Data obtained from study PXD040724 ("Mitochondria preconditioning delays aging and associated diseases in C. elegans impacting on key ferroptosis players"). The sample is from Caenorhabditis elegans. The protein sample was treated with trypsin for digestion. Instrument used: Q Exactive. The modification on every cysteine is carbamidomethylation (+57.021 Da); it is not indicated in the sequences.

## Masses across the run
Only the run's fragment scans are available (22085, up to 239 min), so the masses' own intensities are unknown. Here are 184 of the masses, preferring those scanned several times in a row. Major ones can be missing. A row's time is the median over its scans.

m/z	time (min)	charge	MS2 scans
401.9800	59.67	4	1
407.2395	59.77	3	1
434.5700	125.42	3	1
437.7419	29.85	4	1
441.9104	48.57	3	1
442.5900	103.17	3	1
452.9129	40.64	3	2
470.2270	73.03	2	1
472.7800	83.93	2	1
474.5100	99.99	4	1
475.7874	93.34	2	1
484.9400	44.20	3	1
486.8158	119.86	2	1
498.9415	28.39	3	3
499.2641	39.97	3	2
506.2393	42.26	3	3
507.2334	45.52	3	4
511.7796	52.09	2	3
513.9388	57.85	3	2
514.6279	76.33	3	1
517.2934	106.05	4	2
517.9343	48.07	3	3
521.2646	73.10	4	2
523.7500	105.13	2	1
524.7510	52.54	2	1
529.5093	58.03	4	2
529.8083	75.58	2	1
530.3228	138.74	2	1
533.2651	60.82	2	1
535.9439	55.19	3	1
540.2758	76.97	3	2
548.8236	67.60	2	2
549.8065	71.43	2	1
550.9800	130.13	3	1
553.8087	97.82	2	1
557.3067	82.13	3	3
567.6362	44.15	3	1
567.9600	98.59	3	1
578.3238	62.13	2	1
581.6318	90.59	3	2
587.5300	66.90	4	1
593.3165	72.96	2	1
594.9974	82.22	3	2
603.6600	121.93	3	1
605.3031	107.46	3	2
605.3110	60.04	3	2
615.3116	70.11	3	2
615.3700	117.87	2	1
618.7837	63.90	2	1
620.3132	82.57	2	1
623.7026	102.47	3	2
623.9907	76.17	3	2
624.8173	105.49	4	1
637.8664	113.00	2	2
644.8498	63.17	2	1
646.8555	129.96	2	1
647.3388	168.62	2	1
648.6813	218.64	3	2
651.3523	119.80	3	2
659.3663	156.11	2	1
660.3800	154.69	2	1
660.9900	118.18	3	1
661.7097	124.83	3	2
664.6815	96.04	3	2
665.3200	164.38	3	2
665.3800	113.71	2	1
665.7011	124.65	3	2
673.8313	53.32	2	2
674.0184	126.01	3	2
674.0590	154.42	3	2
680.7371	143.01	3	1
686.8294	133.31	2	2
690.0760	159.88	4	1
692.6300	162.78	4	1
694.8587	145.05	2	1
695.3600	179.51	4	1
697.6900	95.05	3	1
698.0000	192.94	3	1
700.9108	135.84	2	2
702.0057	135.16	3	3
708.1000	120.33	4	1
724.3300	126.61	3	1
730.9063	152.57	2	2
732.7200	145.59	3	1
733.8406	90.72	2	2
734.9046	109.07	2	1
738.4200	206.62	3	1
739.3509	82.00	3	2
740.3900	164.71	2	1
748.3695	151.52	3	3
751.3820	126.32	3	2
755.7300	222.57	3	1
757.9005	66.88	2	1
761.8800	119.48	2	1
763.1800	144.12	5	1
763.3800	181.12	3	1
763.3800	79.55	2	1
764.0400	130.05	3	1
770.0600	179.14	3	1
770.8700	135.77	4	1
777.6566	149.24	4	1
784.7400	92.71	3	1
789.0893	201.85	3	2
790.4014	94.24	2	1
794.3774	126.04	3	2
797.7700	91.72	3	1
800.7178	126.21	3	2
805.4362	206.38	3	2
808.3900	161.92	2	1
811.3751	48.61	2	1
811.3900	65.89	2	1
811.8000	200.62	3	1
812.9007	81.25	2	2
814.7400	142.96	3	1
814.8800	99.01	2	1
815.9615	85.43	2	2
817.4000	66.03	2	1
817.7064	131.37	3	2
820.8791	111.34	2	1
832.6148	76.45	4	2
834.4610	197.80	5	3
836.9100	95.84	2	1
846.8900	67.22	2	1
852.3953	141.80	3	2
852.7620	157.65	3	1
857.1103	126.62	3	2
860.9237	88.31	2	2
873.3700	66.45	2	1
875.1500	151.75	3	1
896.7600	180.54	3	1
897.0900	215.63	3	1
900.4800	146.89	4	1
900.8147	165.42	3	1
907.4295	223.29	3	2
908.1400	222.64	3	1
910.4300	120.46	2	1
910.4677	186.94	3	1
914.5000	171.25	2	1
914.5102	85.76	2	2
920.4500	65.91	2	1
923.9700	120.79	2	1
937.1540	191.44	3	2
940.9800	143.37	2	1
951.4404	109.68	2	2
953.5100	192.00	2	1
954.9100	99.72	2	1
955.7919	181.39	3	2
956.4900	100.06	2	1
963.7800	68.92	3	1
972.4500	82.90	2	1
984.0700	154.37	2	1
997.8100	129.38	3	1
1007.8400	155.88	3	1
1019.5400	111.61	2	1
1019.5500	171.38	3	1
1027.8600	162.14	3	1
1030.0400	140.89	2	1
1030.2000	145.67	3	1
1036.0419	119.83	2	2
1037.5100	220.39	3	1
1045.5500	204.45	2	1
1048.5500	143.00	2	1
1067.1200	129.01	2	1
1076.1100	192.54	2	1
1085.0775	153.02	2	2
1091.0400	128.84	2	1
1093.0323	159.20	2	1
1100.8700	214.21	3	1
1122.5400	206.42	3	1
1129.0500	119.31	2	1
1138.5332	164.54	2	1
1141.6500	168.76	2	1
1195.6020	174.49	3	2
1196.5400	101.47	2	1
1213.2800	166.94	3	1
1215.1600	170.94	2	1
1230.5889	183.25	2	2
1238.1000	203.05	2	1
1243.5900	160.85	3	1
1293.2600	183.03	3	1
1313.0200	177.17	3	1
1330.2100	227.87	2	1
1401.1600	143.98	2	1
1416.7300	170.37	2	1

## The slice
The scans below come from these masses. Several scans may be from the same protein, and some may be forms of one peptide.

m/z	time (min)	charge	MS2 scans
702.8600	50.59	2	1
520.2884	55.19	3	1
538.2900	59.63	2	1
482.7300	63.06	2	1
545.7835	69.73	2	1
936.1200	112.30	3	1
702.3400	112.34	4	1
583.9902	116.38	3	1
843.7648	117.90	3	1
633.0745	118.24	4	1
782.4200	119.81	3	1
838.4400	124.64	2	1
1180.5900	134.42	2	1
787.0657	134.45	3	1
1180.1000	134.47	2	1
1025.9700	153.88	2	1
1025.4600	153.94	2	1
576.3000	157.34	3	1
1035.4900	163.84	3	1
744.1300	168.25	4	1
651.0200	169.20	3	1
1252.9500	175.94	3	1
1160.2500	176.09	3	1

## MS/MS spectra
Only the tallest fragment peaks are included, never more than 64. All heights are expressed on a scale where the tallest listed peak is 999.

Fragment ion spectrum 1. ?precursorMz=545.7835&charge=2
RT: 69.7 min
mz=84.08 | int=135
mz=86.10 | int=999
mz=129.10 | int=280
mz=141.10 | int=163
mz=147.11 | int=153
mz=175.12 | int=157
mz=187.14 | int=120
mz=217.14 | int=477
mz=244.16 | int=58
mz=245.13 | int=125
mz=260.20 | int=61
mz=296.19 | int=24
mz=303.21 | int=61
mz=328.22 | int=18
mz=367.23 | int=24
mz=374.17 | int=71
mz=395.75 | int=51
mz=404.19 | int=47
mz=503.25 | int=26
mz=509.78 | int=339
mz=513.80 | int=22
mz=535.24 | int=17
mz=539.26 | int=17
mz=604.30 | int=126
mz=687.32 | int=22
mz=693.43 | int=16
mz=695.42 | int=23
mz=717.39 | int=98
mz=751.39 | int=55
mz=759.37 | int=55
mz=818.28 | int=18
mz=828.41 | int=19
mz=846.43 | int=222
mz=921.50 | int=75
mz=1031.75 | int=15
Peptide candidates:
1. MIEITVNDR, probability 99%
What each peak is: 86.10 is L/I immonium | 217.14 is a2 | 846.43 is y7 | 175.12 is y1 | 604.30 is y5 | 245.13 is b2 | 717.39 is y6 | 374.17 is b3 | 404.19 is y3 | 503.25 is y4 | 828.41 is y7-18

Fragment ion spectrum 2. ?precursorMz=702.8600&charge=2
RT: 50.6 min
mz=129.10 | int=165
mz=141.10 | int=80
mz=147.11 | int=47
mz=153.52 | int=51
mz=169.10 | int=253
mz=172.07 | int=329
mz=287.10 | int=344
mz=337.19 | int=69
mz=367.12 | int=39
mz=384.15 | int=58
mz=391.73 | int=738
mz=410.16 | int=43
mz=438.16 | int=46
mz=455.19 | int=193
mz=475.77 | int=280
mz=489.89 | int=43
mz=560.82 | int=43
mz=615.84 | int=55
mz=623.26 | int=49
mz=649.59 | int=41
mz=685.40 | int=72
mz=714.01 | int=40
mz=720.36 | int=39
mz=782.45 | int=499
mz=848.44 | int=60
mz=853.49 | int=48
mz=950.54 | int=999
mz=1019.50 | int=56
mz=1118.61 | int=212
Peptide candidates:
1. NGDPAPAPPAAGTIR, probability 90%
What each peak is: 950.54 is y10 | 391.73 is y8^2 | 782.45 is y8 | 287.10 is b3 | 172.07 is b2 | 475.77 is y10^2 | 169.10 is PA internal | 455.19 is b5 | 141.10 is PA-28 internal | 685.40 is y7 | 337.19 is PAPA internal | 384.15 is b4 | 853.49 is y9 | 438.16 is b5-17

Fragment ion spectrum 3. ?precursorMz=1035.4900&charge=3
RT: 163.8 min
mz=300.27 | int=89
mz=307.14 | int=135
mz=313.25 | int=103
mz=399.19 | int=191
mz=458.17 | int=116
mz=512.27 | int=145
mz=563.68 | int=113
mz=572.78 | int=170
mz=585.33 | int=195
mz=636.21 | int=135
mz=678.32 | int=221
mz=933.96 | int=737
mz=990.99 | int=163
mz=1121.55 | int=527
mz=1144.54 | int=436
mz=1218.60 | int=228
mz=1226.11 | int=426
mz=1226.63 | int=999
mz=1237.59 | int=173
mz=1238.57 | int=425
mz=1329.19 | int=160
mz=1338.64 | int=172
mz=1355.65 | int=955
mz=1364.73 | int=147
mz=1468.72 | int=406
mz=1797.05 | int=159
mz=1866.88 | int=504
Peptide candidates:
1. SFDGSCPIGGFLPVSDIPNPHDVELFCK, probability 60%
2. another sequence or form, probability 40%
What each peak is: 1355.65 is y11 | 933.96 is y16^2 | 1866.88 is y16 | 1144.54 is y9 | 1226.11 is y22^2 | 1238.57 is b12 | 1468.72 is y12 | 678.32 is y11^2 | 585.33 is PIGGFL internal | 399.19 is PVSD internal | 1338.64 is y11-17 | 572.78 is y9^2 | 512.27 is PVSDI internal | 307.14 is y2 | 636.21 is b6-18

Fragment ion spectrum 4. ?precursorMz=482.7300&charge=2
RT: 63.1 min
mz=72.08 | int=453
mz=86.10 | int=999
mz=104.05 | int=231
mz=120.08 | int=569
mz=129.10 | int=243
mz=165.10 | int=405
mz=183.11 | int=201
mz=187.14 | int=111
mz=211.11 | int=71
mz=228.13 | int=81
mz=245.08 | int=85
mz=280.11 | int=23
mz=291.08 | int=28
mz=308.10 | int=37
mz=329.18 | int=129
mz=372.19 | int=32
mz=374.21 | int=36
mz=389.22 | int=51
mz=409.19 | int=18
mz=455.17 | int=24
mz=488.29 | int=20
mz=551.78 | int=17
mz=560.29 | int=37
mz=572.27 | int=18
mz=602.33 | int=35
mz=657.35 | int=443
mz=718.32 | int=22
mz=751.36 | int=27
Peptide candidates:
1. FCPWAQR, probability 90%
What each peak is: 120.08 is F immonium | 657.35 is y5 | 329.18 is y5^2 | 308.10 is b2 | 560.29 is y4 | 374.21 is y3 | 280.11 is a2 | 409.19 is y6^2

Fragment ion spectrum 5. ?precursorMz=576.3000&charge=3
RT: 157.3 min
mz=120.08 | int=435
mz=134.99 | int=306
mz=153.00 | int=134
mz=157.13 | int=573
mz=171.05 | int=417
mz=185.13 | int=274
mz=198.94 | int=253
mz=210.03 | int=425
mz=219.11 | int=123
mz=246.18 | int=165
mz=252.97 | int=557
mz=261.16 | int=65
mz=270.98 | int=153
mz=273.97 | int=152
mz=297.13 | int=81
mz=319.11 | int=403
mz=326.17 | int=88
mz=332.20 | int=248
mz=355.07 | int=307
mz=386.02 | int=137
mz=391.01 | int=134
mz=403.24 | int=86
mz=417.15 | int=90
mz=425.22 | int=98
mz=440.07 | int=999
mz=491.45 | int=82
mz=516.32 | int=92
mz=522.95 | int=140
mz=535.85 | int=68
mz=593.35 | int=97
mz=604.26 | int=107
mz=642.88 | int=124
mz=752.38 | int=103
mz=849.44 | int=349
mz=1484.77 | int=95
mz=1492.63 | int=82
Peptide candidates:
1. AIFALMETPLDYDVK via the M+1 peak, probability 90%
What each peak is: 157.13 is a2 | 120.08 is F immonium | 849.44 is y7 | 185.13 is b2 | 332.20 is b3 | 246.18 is y2 | 604.26 is PLDYD internal | 752.38 is y6 | 425.22 is y7^2 | 516.32 is b5 | 326.17 is PLD internal | 403.24 is b4

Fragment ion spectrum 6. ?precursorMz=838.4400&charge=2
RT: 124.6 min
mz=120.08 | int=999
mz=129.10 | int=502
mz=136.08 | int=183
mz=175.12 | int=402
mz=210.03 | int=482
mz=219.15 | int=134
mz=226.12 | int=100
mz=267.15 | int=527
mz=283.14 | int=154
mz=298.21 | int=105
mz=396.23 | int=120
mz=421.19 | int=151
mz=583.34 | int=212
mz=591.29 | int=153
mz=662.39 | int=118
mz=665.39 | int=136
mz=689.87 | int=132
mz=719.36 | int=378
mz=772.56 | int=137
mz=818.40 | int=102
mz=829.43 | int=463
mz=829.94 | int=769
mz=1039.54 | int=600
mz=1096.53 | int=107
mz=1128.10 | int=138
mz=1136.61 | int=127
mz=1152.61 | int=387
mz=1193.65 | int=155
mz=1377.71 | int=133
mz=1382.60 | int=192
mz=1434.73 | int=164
Peptide candidates:
1. QLGPQLNEMYIITR, probability 90%
What each peak is: 829.94 is precursor-17^2 | 1039.54 is y8 | 829.43 is precursor-18^2 | 175.12 is y1 | 1152.61 is y9 | 136.08 is Y immonium | 1434.73 is y12 | 283.14 is GPQ internal | 665.39 is y5 | 1377.71 is y11 | 396.23 is b4

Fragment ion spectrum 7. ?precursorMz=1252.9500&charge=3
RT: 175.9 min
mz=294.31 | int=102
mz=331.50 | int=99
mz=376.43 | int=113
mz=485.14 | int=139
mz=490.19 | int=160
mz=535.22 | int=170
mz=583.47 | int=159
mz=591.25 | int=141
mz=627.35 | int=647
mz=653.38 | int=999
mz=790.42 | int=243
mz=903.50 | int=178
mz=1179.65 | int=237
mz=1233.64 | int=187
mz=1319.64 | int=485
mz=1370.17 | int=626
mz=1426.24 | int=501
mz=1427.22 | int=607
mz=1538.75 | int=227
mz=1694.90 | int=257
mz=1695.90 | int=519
Peptide candidates:
1. AYDNAEQLLTGDFYSGTSKPGFVDYLLYPNIQR via the M+1 peak, probability 55%
2. another sequence or form, probability 45%
What each peak is: 627.35 is y5 | 1695.90 is y14+i | 1426.24 is y25^2 | 1694.90 is y14 | 790.42 is y6 | 1179.65 is y9 | 903.50 is y7 | 535.22 is b5

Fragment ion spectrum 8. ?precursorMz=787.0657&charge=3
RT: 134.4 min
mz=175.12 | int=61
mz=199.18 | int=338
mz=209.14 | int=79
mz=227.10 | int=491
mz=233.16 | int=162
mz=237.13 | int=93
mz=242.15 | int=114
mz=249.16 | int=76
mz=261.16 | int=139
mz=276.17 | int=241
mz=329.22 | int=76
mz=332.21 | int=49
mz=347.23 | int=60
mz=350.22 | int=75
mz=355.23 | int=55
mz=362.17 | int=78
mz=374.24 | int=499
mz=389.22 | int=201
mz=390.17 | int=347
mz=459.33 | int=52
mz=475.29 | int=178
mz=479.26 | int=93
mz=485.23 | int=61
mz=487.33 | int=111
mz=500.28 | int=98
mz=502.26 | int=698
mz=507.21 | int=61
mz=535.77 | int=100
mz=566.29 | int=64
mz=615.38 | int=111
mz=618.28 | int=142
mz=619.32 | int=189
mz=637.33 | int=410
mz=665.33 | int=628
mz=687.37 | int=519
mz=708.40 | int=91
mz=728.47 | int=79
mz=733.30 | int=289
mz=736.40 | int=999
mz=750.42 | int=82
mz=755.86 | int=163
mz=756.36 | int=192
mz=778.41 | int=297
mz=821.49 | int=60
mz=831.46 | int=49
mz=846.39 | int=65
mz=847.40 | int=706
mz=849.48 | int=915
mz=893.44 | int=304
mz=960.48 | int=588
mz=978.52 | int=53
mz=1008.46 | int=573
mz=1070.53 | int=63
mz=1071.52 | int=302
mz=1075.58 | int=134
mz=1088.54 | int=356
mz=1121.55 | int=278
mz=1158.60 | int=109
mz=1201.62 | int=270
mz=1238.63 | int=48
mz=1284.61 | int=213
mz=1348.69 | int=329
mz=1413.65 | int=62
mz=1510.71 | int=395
Peptide candidates:
1. HVIESAVIPEYLDDIYPETR, probability 99%
What each peak is: 736.40 is b7 | 849.48 is b8 | 502.26 is y4 | 665.33 is y5 | 1008.46 is y8 | 227.10 is PE internal | 637.33 is b6 | 1510.71 is y12 | 390.17 is PEY internal | 893.44 is y7 | 778.41 is y6 | 733.30 is PEYLDD internal | 1121.55 is y9 | 276.17 is y2 | 1284.61 is y10 | 756.36 is y12^2+i | 619.32 is b6-18 | 755.86 is y12^2 | 618.28 is PEYLD internal | 1075.58 is b10 | 237.13 is b2 | 479.26 is b4 | 708.40 is a7 | 209.14 is a2 | 350.22 is b3 | 566.29 is b5 | 1413.65 is y11 | 175.12 is y1 | 507.21 is YLDD internal | 485.23 is y4-17 | 821.49 is a8 | 332.21 is b3-18 | 1238.63 is b11

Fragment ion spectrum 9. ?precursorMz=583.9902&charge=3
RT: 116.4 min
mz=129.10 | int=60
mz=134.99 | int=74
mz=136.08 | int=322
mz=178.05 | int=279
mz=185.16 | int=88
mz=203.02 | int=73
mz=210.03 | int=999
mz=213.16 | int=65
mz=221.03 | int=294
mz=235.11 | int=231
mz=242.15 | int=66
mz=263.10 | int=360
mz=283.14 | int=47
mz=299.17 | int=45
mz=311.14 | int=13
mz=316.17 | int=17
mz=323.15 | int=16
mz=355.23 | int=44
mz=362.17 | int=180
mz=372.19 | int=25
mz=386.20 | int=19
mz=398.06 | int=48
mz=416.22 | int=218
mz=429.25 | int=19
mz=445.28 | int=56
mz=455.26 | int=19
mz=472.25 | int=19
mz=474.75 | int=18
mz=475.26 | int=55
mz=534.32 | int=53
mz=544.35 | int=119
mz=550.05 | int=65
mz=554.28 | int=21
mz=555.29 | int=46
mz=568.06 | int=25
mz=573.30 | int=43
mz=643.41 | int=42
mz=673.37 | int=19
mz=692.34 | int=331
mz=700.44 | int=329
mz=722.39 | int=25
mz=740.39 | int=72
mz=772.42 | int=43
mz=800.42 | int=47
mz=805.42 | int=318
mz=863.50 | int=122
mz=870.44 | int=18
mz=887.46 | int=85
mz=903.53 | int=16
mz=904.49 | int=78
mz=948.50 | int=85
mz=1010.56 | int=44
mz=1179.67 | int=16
Peptide candidates:
1. ISGQVSPAFYGVVQAVK, probability 90%
What each peak is: 700.44 is y7 | 136.08 is Y immonium | 863.50 is y8 | 544.35 is y5 | 887.46 is b9 | 740.39 is b8 | 129.10 is y1-18 | 445.28 is y4 | 299.17 is VQA internal | 1010.56 is y9 | 643.41 is y6 | 372.19 is SGQV internal | 722.39 is b8-18 | 554.28 is b6-18 | 386.20 is b4 | 870.44 is b9-17 | 316.17 is PAF internal

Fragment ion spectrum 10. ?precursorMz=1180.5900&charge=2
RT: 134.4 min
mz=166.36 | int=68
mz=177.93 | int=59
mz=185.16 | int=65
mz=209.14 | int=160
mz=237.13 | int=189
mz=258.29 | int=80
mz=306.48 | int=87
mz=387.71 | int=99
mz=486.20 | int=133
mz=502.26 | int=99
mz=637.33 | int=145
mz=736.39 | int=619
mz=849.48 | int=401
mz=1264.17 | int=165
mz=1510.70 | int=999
Peptide candidates:
1. HVIESAVIPEYLDDIYPETR via the M+1 peak, probability 90%
What each peak is: 1510.70 is y12 | 736.39 is b7 | 849.48 is b8 | 237.13 is b2 | 209.14 is a2 | 637.33 is b6 | 502.26 is y4

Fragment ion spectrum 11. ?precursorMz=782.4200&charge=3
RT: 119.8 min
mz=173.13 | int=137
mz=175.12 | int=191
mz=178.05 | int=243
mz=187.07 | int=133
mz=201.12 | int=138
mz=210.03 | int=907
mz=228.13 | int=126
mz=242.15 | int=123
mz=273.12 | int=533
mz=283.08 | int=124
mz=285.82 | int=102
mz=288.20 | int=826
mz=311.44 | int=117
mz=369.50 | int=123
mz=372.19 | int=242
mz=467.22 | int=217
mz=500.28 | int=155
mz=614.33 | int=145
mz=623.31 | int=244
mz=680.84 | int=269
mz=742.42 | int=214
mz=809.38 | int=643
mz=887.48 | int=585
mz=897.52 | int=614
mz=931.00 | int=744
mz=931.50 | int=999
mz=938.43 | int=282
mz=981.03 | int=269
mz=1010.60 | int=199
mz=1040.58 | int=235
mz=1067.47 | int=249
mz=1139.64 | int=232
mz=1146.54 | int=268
Peptide candidates:
1. ISGQVSPAFYGVVQAVKNPDLR, probability 90%
What each peak is: 931.50 is y17^2+i | 288.20 is y2 | 931.00 is y17^2 | 887.48 is y16^2 | 273.12 is SGQ internal | 372.19 is SGQV internal | 1040.58 is y9 | 1139.64 is y10 | 467.22 is FYGV internal | 742.42 is y6 | 175.12 is y1 | 500.28 is y4 | 614.33 is y5 | 201.12 is b2 | 173.13 is a2

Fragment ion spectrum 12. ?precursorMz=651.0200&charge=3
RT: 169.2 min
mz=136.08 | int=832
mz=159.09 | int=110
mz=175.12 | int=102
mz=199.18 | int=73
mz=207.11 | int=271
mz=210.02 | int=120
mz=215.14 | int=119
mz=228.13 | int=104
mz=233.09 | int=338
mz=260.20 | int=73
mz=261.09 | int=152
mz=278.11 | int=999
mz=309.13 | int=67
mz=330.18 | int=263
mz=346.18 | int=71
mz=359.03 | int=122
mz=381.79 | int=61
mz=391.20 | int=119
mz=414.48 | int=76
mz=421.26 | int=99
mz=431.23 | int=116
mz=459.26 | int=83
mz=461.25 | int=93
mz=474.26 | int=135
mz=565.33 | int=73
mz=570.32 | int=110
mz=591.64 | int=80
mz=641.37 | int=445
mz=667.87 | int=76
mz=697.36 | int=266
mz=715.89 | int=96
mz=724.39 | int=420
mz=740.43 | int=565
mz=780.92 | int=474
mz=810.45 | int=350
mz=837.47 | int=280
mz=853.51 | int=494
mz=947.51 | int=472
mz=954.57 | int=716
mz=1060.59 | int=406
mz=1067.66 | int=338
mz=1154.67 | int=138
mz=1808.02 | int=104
Peptide candidates:
1. YNIINSSVLHLFEFVR, probability 99%
What each peak is: 278.11 is b2 | 136.08 is Y immonium | 780.92 is y13^2 | 947.51 is y7 | 724.39 is y12^2 | 1060.59 is y8 | 810.45 is y6 | 837.47 is y14^2 | 697.36 is y5 | 261.09 is b2-17 | 474.26 is y7^2 | 391.20 is b3 | 228.13 is NI internal | 175.12 is y1 | 421.26 is y3
Probable co-eluting peptide: FSLTLVAFYLK (2+), giving 260.20 is y2 | 570.32 is y4 | 641.37 is y5 | 740.43 is y6 | 853.51 is y7 | 954.57 is y8

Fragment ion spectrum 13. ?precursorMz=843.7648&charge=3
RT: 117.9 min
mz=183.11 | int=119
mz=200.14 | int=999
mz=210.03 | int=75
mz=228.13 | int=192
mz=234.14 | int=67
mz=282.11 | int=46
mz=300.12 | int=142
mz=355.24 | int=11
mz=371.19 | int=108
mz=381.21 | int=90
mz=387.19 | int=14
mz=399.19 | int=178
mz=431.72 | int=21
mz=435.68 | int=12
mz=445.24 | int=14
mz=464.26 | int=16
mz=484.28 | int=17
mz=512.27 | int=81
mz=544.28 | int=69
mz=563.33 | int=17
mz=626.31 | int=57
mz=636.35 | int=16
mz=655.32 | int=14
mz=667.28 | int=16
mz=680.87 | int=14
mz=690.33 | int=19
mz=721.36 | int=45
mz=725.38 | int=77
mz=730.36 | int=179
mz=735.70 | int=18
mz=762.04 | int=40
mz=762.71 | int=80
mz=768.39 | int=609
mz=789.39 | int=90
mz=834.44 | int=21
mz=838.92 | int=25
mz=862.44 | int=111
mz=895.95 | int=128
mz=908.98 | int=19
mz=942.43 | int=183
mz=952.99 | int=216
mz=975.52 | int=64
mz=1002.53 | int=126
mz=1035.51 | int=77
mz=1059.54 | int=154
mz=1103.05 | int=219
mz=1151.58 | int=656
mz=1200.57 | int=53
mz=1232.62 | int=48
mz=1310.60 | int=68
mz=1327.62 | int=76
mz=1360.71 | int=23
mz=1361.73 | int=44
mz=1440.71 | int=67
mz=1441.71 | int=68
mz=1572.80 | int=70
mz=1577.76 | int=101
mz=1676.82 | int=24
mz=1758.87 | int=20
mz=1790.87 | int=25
Peptide candidates:
1. NIPSDVINVHLQEKPDWYFSK, probability 99%
What each peak is: 200.14 is a2 | 1151.58 is y19^2 | 1103.05 is y18^2 | 228.13 is b2 | 942.43 is y7 | 730.36 is y5 | 399.19 is PSDV internal | 1059.54 is y17^2 | 300.12 is PSD internal | 895.95 is y14^2 | 371.19 is LQE internal | 1577.76 is y12 | 789.39 is y12^2 | 381.21 is y3 | 512.27 is PSDVI internal | 1327.62 is y10 | 544.28 is y4 | 1310.60 is y10-17 | 1441.71 is y11+i | 1440.71 is y11 | 234.14 is y2 | 626.31 is b6 | 282.11 is PSD-18 internal | 838.92 is y13^2 | 1790.87 is y14 | 1676.82 is y13 | 834.44 is b15-17^2 | 735.70 is y18^3 | 464.26 is INVH internal | 655.32 is y10-18^2

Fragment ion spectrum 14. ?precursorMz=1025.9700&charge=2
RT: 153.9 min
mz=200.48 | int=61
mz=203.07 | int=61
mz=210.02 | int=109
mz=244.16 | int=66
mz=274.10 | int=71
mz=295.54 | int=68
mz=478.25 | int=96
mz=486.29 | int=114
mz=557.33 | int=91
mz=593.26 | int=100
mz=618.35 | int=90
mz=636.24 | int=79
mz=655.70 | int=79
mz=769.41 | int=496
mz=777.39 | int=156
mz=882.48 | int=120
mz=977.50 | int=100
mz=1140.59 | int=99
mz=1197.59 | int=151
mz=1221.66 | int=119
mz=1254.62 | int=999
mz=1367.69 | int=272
Peptide candidates:
1. SDAMDYIGGYTVALDMTAR via the M+1 peak, probability 99%
What each peak is: 1254.62 is y12 | 1367.69 is y13 | 777.39 is y7 | 1197.59 is y11 | 977.50 is y9 | 593.26 is y5 | 1140.59 is y10 | 478.25 is y4 | 274.10 is b3 | 203.07 is b2

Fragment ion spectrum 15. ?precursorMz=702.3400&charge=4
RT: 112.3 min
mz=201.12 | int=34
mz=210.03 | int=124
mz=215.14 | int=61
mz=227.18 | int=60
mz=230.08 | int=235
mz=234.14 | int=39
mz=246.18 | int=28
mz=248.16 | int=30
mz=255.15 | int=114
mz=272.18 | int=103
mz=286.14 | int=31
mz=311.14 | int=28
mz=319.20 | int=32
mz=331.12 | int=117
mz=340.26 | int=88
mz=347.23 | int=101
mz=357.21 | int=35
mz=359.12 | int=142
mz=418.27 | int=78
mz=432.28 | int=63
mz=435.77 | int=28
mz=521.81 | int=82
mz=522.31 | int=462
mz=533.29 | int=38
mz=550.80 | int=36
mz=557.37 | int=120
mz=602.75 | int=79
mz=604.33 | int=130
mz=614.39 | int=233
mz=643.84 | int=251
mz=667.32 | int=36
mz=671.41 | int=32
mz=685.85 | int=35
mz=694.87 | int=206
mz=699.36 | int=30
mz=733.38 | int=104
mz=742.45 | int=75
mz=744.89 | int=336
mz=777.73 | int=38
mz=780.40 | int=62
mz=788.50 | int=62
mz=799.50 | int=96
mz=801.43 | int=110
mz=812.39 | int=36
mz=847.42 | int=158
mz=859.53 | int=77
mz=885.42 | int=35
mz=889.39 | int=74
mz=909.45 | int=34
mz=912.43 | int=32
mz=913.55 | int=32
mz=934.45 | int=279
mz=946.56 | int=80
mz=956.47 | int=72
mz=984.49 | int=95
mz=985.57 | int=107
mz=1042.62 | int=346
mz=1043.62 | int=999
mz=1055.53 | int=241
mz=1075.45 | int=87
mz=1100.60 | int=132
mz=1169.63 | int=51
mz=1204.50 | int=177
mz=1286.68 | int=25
Peptide candidates:
1. ADECGLKDWEITTWDDAGKPVATVK via the M+1 peak, probability 99%
What each peak is: 744.89 is y14^2 | 643.84 is y12^2 | 614.39 is y6 | 1204.50 is b10 | 359.12 is DDAG internal | 1100.60 is y11 | 801.43 is y15^2 | 985.57 is y10 | 347.23 is y3 | 799.50 is y8 | 1075.45 is b9 | 602.75 is b10^2 | 418.27 is y4 | 550.80 is y11^2 | 357.21 is LKD internal | 685.85 is y13-17^2 | 201.12 is y4-17^2 | 246.18 is y2 | 435.77 is y9^2 | 1286.68 is y12

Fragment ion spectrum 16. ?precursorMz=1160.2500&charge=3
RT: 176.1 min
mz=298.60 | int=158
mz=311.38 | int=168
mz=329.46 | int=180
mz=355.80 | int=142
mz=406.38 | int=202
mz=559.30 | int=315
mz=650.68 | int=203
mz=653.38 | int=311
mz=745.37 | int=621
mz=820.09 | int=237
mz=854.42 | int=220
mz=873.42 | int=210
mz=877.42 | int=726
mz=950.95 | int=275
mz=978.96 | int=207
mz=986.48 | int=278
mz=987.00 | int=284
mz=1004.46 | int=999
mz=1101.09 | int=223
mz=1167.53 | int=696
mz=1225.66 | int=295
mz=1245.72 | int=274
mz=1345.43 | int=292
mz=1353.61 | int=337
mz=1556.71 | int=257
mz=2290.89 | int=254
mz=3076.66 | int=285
Peptide candidates:
1. ALDKTLDTLPGVNPDQYVALWYMQGEPVMGR via the M+1 peak, probability 55%
2. ALDKTLDTLPGVN[+0.9840]PDQYVALWYMQGEPVMGR, probability 5%
3. another sequence or form, probability 40%
The 1 Da shift has two readings: isotope or deamidation.
What each peak is for the first candidate: 1004.46 is y9 | 1167.53 is y10 | 745.37 is y7 | 1353.61 is y11 | 559.30 is y5 | 873.42 is y8

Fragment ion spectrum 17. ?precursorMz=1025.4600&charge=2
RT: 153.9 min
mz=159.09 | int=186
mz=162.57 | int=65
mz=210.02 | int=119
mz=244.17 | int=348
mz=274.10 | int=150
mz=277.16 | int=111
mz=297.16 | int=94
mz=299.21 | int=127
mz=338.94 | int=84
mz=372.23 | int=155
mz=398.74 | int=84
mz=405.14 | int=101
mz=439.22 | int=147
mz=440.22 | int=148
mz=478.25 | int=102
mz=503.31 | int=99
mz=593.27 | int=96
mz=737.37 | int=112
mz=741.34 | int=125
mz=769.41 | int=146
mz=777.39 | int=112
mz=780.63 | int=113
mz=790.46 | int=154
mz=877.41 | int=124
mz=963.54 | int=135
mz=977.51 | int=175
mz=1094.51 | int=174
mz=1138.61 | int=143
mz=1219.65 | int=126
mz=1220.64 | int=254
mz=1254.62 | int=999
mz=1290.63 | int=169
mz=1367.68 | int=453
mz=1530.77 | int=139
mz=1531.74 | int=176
Peptide candidates:
1. SDAMDYIGGYTVALDMTAR, probability 90%
What each peak is: 1254.62 is y12 | 1367.68 is y13 | 977.51 is y9 | 274.10 is b3 | 1530.77 is y14 | 777.39 is y7 | 478.25 is y4 | 405.14 is b4 | 593.27 is y5

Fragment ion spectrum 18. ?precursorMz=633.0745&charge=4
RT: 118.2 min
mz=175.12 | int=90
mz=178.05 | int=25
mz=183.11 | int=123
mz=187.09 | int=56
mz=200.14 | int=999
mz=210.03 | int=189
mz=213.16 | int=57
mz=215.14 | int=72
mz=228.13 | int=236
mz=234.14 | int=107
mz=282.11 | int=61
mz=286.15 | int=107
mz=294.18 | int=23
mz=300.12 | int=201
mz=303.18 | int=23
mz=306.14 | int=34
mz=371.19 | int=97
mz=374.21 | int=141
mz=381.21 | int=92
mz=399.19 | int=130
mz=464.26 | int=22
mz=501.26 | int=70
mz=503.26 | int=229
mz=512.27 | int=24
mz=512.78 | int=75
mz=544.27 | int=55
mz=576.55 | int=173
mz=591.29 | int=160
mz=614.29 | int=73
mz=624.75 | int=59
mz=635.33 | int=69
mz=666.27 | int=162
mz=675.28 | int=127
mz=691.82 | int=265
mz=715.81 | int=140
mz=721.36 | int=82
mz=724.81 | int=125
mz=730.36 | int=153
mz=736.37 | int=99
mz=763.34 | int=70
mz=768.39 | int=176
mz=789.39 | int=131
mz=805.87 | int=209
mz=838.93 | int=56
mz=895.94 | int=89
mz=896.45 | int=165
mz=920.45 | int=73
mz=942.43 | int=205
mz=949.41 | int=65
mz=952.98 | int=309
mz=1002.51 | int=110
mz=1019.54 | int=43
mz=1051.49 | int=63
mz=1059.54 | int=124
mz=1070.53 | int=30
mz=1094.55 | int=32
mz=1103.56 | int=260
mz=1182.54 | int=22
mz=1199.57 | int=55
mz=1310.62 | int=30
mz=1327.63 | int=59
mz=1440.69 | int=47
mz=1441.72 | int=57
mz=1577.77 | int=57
Same neutral mass as scan 13, in a different charge state and at about the same time. Recurring here: that scan's y7, y10, y11, y12, y12^2, y13^2, y14^2 and y17^2.
Peptide candidates:
1. NIPSDVINVHLQEKPDWYFSK, probability 99%
What each peak is: 200.14 is a2 | 228.13 is b2 | 942.43 is y7 | 300.12 is PSD internal | 896.45 is y14^2+i | 591.29 is y9-18^2 | 730.36 is y5 | 789.39 is y12^2 | 399.19 is PSDV internal | 1059.54 is y17^2 | 234.14 is y2 | 371.19 is LQE internal | 381.21 is y3 | 895.94 is y14^2 | 635.33 is y15^3 | 282.11 is PSD-18 internal | 1327.63 is y10 | 1441.72 is b13-18 | 1577.77 is y12 | 838.93 is y13^2 | 544.27 is y4 | 1199.57 is y9 | 1440.69 is y11 | 1094.55 is y18-17^2 | 1310.62 is y10-17 | 1070.53 is y8 | 512.27 is PSDVI internal | 464.26 is INVH internal | 1182.54 is y9-17

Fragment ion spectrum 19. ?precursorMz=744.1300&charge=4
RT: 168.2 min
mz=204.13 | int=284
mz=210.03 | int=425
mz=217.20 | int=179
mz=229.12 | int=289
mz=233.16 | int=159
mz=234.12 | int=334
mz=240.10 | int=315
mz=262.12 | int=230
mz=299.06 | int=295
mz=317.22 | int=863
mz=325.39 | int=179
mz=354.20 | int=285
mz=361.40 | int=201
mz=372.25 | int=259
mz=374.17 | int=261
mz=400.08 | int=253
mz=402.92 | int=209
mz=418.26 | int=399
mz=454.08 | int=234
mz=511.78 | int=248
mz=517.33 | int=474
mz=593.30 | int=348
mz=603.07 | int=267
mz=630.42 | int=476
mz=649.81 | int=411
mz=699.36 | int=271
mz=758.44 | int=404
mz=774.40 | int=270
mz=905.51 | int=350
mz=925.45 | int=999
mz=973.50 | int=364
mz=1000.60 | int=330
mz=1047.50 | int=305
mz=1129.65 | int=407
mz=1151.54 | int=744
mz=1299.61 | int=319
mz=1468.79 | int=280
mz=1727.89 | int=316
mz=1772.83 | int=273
Peptide candidates: no reliable match

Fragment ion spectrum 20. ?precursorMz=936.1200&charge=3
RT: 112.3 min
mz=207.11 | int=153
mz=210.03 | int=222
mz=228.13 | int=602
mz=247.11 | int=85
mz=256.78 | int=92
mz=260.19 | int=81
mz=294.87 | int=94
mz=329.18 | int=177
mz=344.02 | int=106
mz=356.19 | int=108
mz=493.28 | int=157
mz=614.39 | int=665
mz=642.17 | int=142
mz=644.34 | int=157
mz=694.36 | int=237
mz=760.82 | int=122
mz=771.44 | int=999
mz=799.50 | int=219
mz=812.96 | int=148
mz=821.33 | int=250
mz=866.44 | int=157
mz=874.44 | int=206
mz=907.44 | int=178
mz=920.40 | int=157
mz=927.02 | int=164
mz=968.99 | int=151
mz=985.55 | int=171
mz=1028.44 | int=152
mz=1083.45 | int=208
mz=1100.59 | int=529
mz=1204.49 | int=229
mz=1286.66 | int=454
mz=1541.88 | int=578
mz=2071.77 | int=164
Peptide candidates:
1. ADECGLKDWEITTWDDAGKPVATVK via the M+1 peak, probability 90%
What each peak is: 614.39 is y6 | 1100.59 is y11 | 1286.66 is y12 | 694.36 is y13^2 | 1204.49 is b10 | 799.50 is y8 | 985.55 is y10 | 493.28 is y10^2

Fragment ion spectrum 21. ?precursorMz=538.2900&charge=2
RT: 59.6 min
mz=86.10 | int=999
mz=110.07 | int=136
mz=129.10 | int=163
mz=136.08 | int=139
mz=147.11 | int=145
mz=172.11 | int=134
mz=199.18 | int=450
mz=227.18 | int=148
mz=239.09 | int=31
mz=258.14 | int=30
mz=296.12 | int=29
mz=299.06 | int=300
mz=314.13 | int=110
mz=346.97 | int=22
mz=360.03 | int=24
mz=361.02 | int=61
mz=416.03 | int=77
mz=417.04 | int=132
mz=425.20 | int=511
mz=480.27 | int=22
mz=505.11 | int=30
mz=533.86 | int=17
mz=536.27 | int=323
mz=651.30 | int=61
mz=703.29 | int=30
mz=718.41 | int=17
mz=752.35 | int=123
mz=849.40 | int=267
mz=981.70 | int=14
Peptide candidates:
1. ILPTDPYEK, probability 99%
What each peak is: 86.10 is L/I immonium | 425.20 is y7^2 | 199.18 is a2 | 536.27 is y4 | 849.40 is y7 | 129.10 is y1-18 | 227.18 is b2 | 147.11 is y1 | 136.08 is Y immonium | 752.35 is y6 | 314.13 is PTD internal | 651.30 is y5 | 703.29 is PTDPYE internal | 258.14 is y2-18 | 296.12 is PTD-18 internal

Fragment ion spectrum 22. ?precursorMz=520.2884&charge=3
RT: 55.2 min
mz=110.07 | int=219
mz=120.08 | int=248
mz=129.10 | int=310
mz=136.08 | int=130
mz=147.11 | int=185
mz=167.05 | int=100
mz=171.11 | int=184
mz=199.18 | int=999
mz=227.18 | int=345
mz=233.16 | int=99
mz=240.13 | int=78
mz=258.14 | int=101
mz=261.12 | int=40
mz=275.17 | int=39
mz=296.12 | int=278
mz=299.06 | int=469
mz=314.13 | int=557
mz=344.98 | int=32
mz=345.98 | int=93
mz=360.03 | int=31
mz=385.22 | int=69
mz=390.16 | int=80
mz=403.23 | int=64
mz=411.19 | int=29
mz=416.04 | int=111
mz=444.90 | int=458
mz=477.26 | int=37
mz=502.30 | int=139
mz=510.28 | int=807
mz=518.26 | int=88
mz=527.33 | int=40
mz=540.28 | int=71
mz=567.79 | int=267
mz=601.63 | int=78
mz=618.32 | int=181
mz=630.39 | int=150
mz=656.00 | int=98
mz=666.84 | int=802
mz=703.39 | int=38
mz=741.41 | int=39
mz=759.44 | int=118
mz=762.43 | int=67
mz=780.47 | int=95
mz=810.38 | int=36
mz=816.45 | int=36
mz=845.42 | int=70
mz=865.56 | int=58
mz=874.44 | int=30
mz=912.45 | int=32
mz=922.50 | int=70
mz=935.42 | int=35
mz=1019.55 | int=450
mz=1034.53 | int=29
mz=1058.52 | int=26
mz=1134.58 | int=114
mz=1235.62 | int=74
Compared with scan 21, this peptide measures about 483.28 Da heavier. Shared peaks include that scan's b2 and y1. Shifted by that mass, divided by the ion's charge: scan 21's y4 to 1019.55 (y8 here), y5 to 1134.58 (y9 here), y6 to 1235.62 (y10 here), y7^2 to 666.84 (y11^2 here).
Peptide candidates:
1. ILPTDPYEKVQQK, probability 99%
What each peak is: 199.18 is a2 | 510.28 is y8^2 | 666.84 is y11^2 | 314.13 is PTD internal | 444.90 is y11^3 | 1019.55 is y8 | 227.18 is b2 | 129.10 is y1-18 | 296.12 is PTD-18 internal | 567.79 is y9^2 | 147.11 is y1 | 618.32 is y10^2 | 630.39 is y5 | 136.08 is Y immonium | 759.44 is y6 | 1134.58 is y9 | 258.14 is y2-17 | 518.26 is PYEK internal | 390.16 is PYE internal | 1235.62 is y10 | 922.50 is y7 | 385.22 is y3-18 | 403.23 is y3 | 261.12 is PY internal | 275.17 is y2 | 411.19 is PTDP internal

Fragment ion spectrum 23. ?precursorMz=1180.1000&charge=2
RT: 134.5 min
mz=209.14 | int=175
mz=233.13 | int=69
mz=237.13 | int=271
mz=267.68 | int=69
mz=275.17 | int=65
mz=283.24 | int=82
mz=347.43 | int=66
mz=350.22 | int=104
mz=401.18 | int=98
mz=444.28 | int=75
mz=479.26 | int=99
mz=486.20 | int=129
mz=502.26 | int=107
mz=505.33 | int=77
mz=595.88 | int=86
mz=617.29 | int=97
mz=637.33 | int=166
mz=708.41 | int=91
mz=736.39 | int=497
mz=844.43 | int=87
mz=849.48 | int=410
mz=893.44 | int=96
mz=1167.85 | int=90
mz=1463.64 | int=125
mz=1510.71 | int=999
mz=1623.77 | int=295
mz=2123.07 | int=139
Same neutral mass as scan 8, at another charge and at about the same time. The peaks in common include scan 8's b3, b4, b6, b7, b8, y4, y7 and y12.
Peptide candidates:
1. HVIESAVIPEYLDDIYPETR, probability 90%
What each peak is: 1510.71 is y12 | 736.39 is b7 | 849.48 is b8 | 1623.77 is y13 | 237.13 is b2 | 209.14 is a2 | 637.33 is b6 | 2123.07 is y18 | 502.26 is y4 | 350.22 is b3 | 479.26 is b4 | 893.44 is y7

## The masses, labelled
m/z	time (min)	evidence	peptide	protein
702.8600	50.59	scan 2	NGDPAPAPPAAGTIR	C02D5.4
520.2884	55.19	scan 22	ILPTDPYEKVQQK	C02D5.4
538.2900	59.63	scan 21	ILPTDPYEK	C02D5.4
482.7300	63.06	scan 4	FCPWAQR	C02D5.4
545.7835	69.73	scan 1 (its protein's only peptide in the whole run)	MIEITVNDR	ubl-5 (rests on one peptide)
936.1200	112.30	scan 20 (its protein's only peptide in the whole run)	ADECGLKDWEITTWDDAGKPVATVK via the M+1 peak	Secreted protein (Q23642) (rests on one peptide)
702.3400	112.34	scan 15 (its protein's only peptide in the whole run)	ADECGLKDWEITTWDDAGKPVATVK via the M+1 peak	Secreted protein (Q23642) (rests on one peptide)
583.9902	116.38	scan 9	ISGQVSPAFYGVVQAVK	C02D5.4
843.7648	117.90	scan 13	NIPSDVINVHLQEKPDWYFSK	C02D5.4
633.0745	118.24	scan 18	NIPSDVINVHLQEKPDWYFSK	C02D5.4
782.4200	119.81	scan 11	ISGQVSPAFYGVVQAVKNPDLR	C02D5.4
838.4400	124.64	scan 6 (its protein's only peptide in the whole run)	QLGPQLNEMYIITR	nsph-3.2 (rests on one peptide)
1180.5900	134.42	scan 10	HVIESAVIPEYLDDIYPETR via the M+1 peak	C02D5.4
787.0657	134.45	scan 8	HVIESAVIPEYLDDIYPETR	C02D5.4
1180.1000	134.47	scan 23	HVIESAVIPEYLDDIYPETR	C02D5.4
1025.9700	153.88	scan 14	SDAMDYIGGYTVALDMTAR via the M+1 peak	fahd-1
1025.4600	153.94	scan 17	SDAMDYIGGYTVALDMTAR	fahd-1
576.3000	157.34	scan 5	AIFALMETPLDYDVK via the M+1 peak	nex-1
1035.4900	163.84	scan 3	SFDGSCPIGGFLPVSDIPNPHDVELFCK (uncertain)	fahd-1, if the peptide is right
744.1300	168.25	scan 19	unlabelled	-
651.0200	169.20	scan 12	YNIINSSVLHLFEFVR	smk-1
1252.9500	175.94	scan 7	AYDNAEQLLTGDFYSGTSKPGFVDYLLYPNIQR via the M+1 peak (uncertain)	C02D5.4, if the peptide is right
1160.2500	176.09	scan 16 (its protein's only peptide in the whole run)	ALDKTLDTLPGVNPDQYVALWYMQGEPVMGR via the M+1 peak (uncertain)	nsph-3.2, if the peptide is right (rests on one peptide)

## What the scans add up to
- Scans 2, 4, 8, 9, 10, 11, 13, 18, 21, 22 and 23: 8 peptides of Glutathione S-transferase omega (C02D5.4, D7SFI3). These scans cover residues 14-28, 34-40, 49-69, 86-118 and 124-145 of its 254 residues. Scan 7 may belong here too.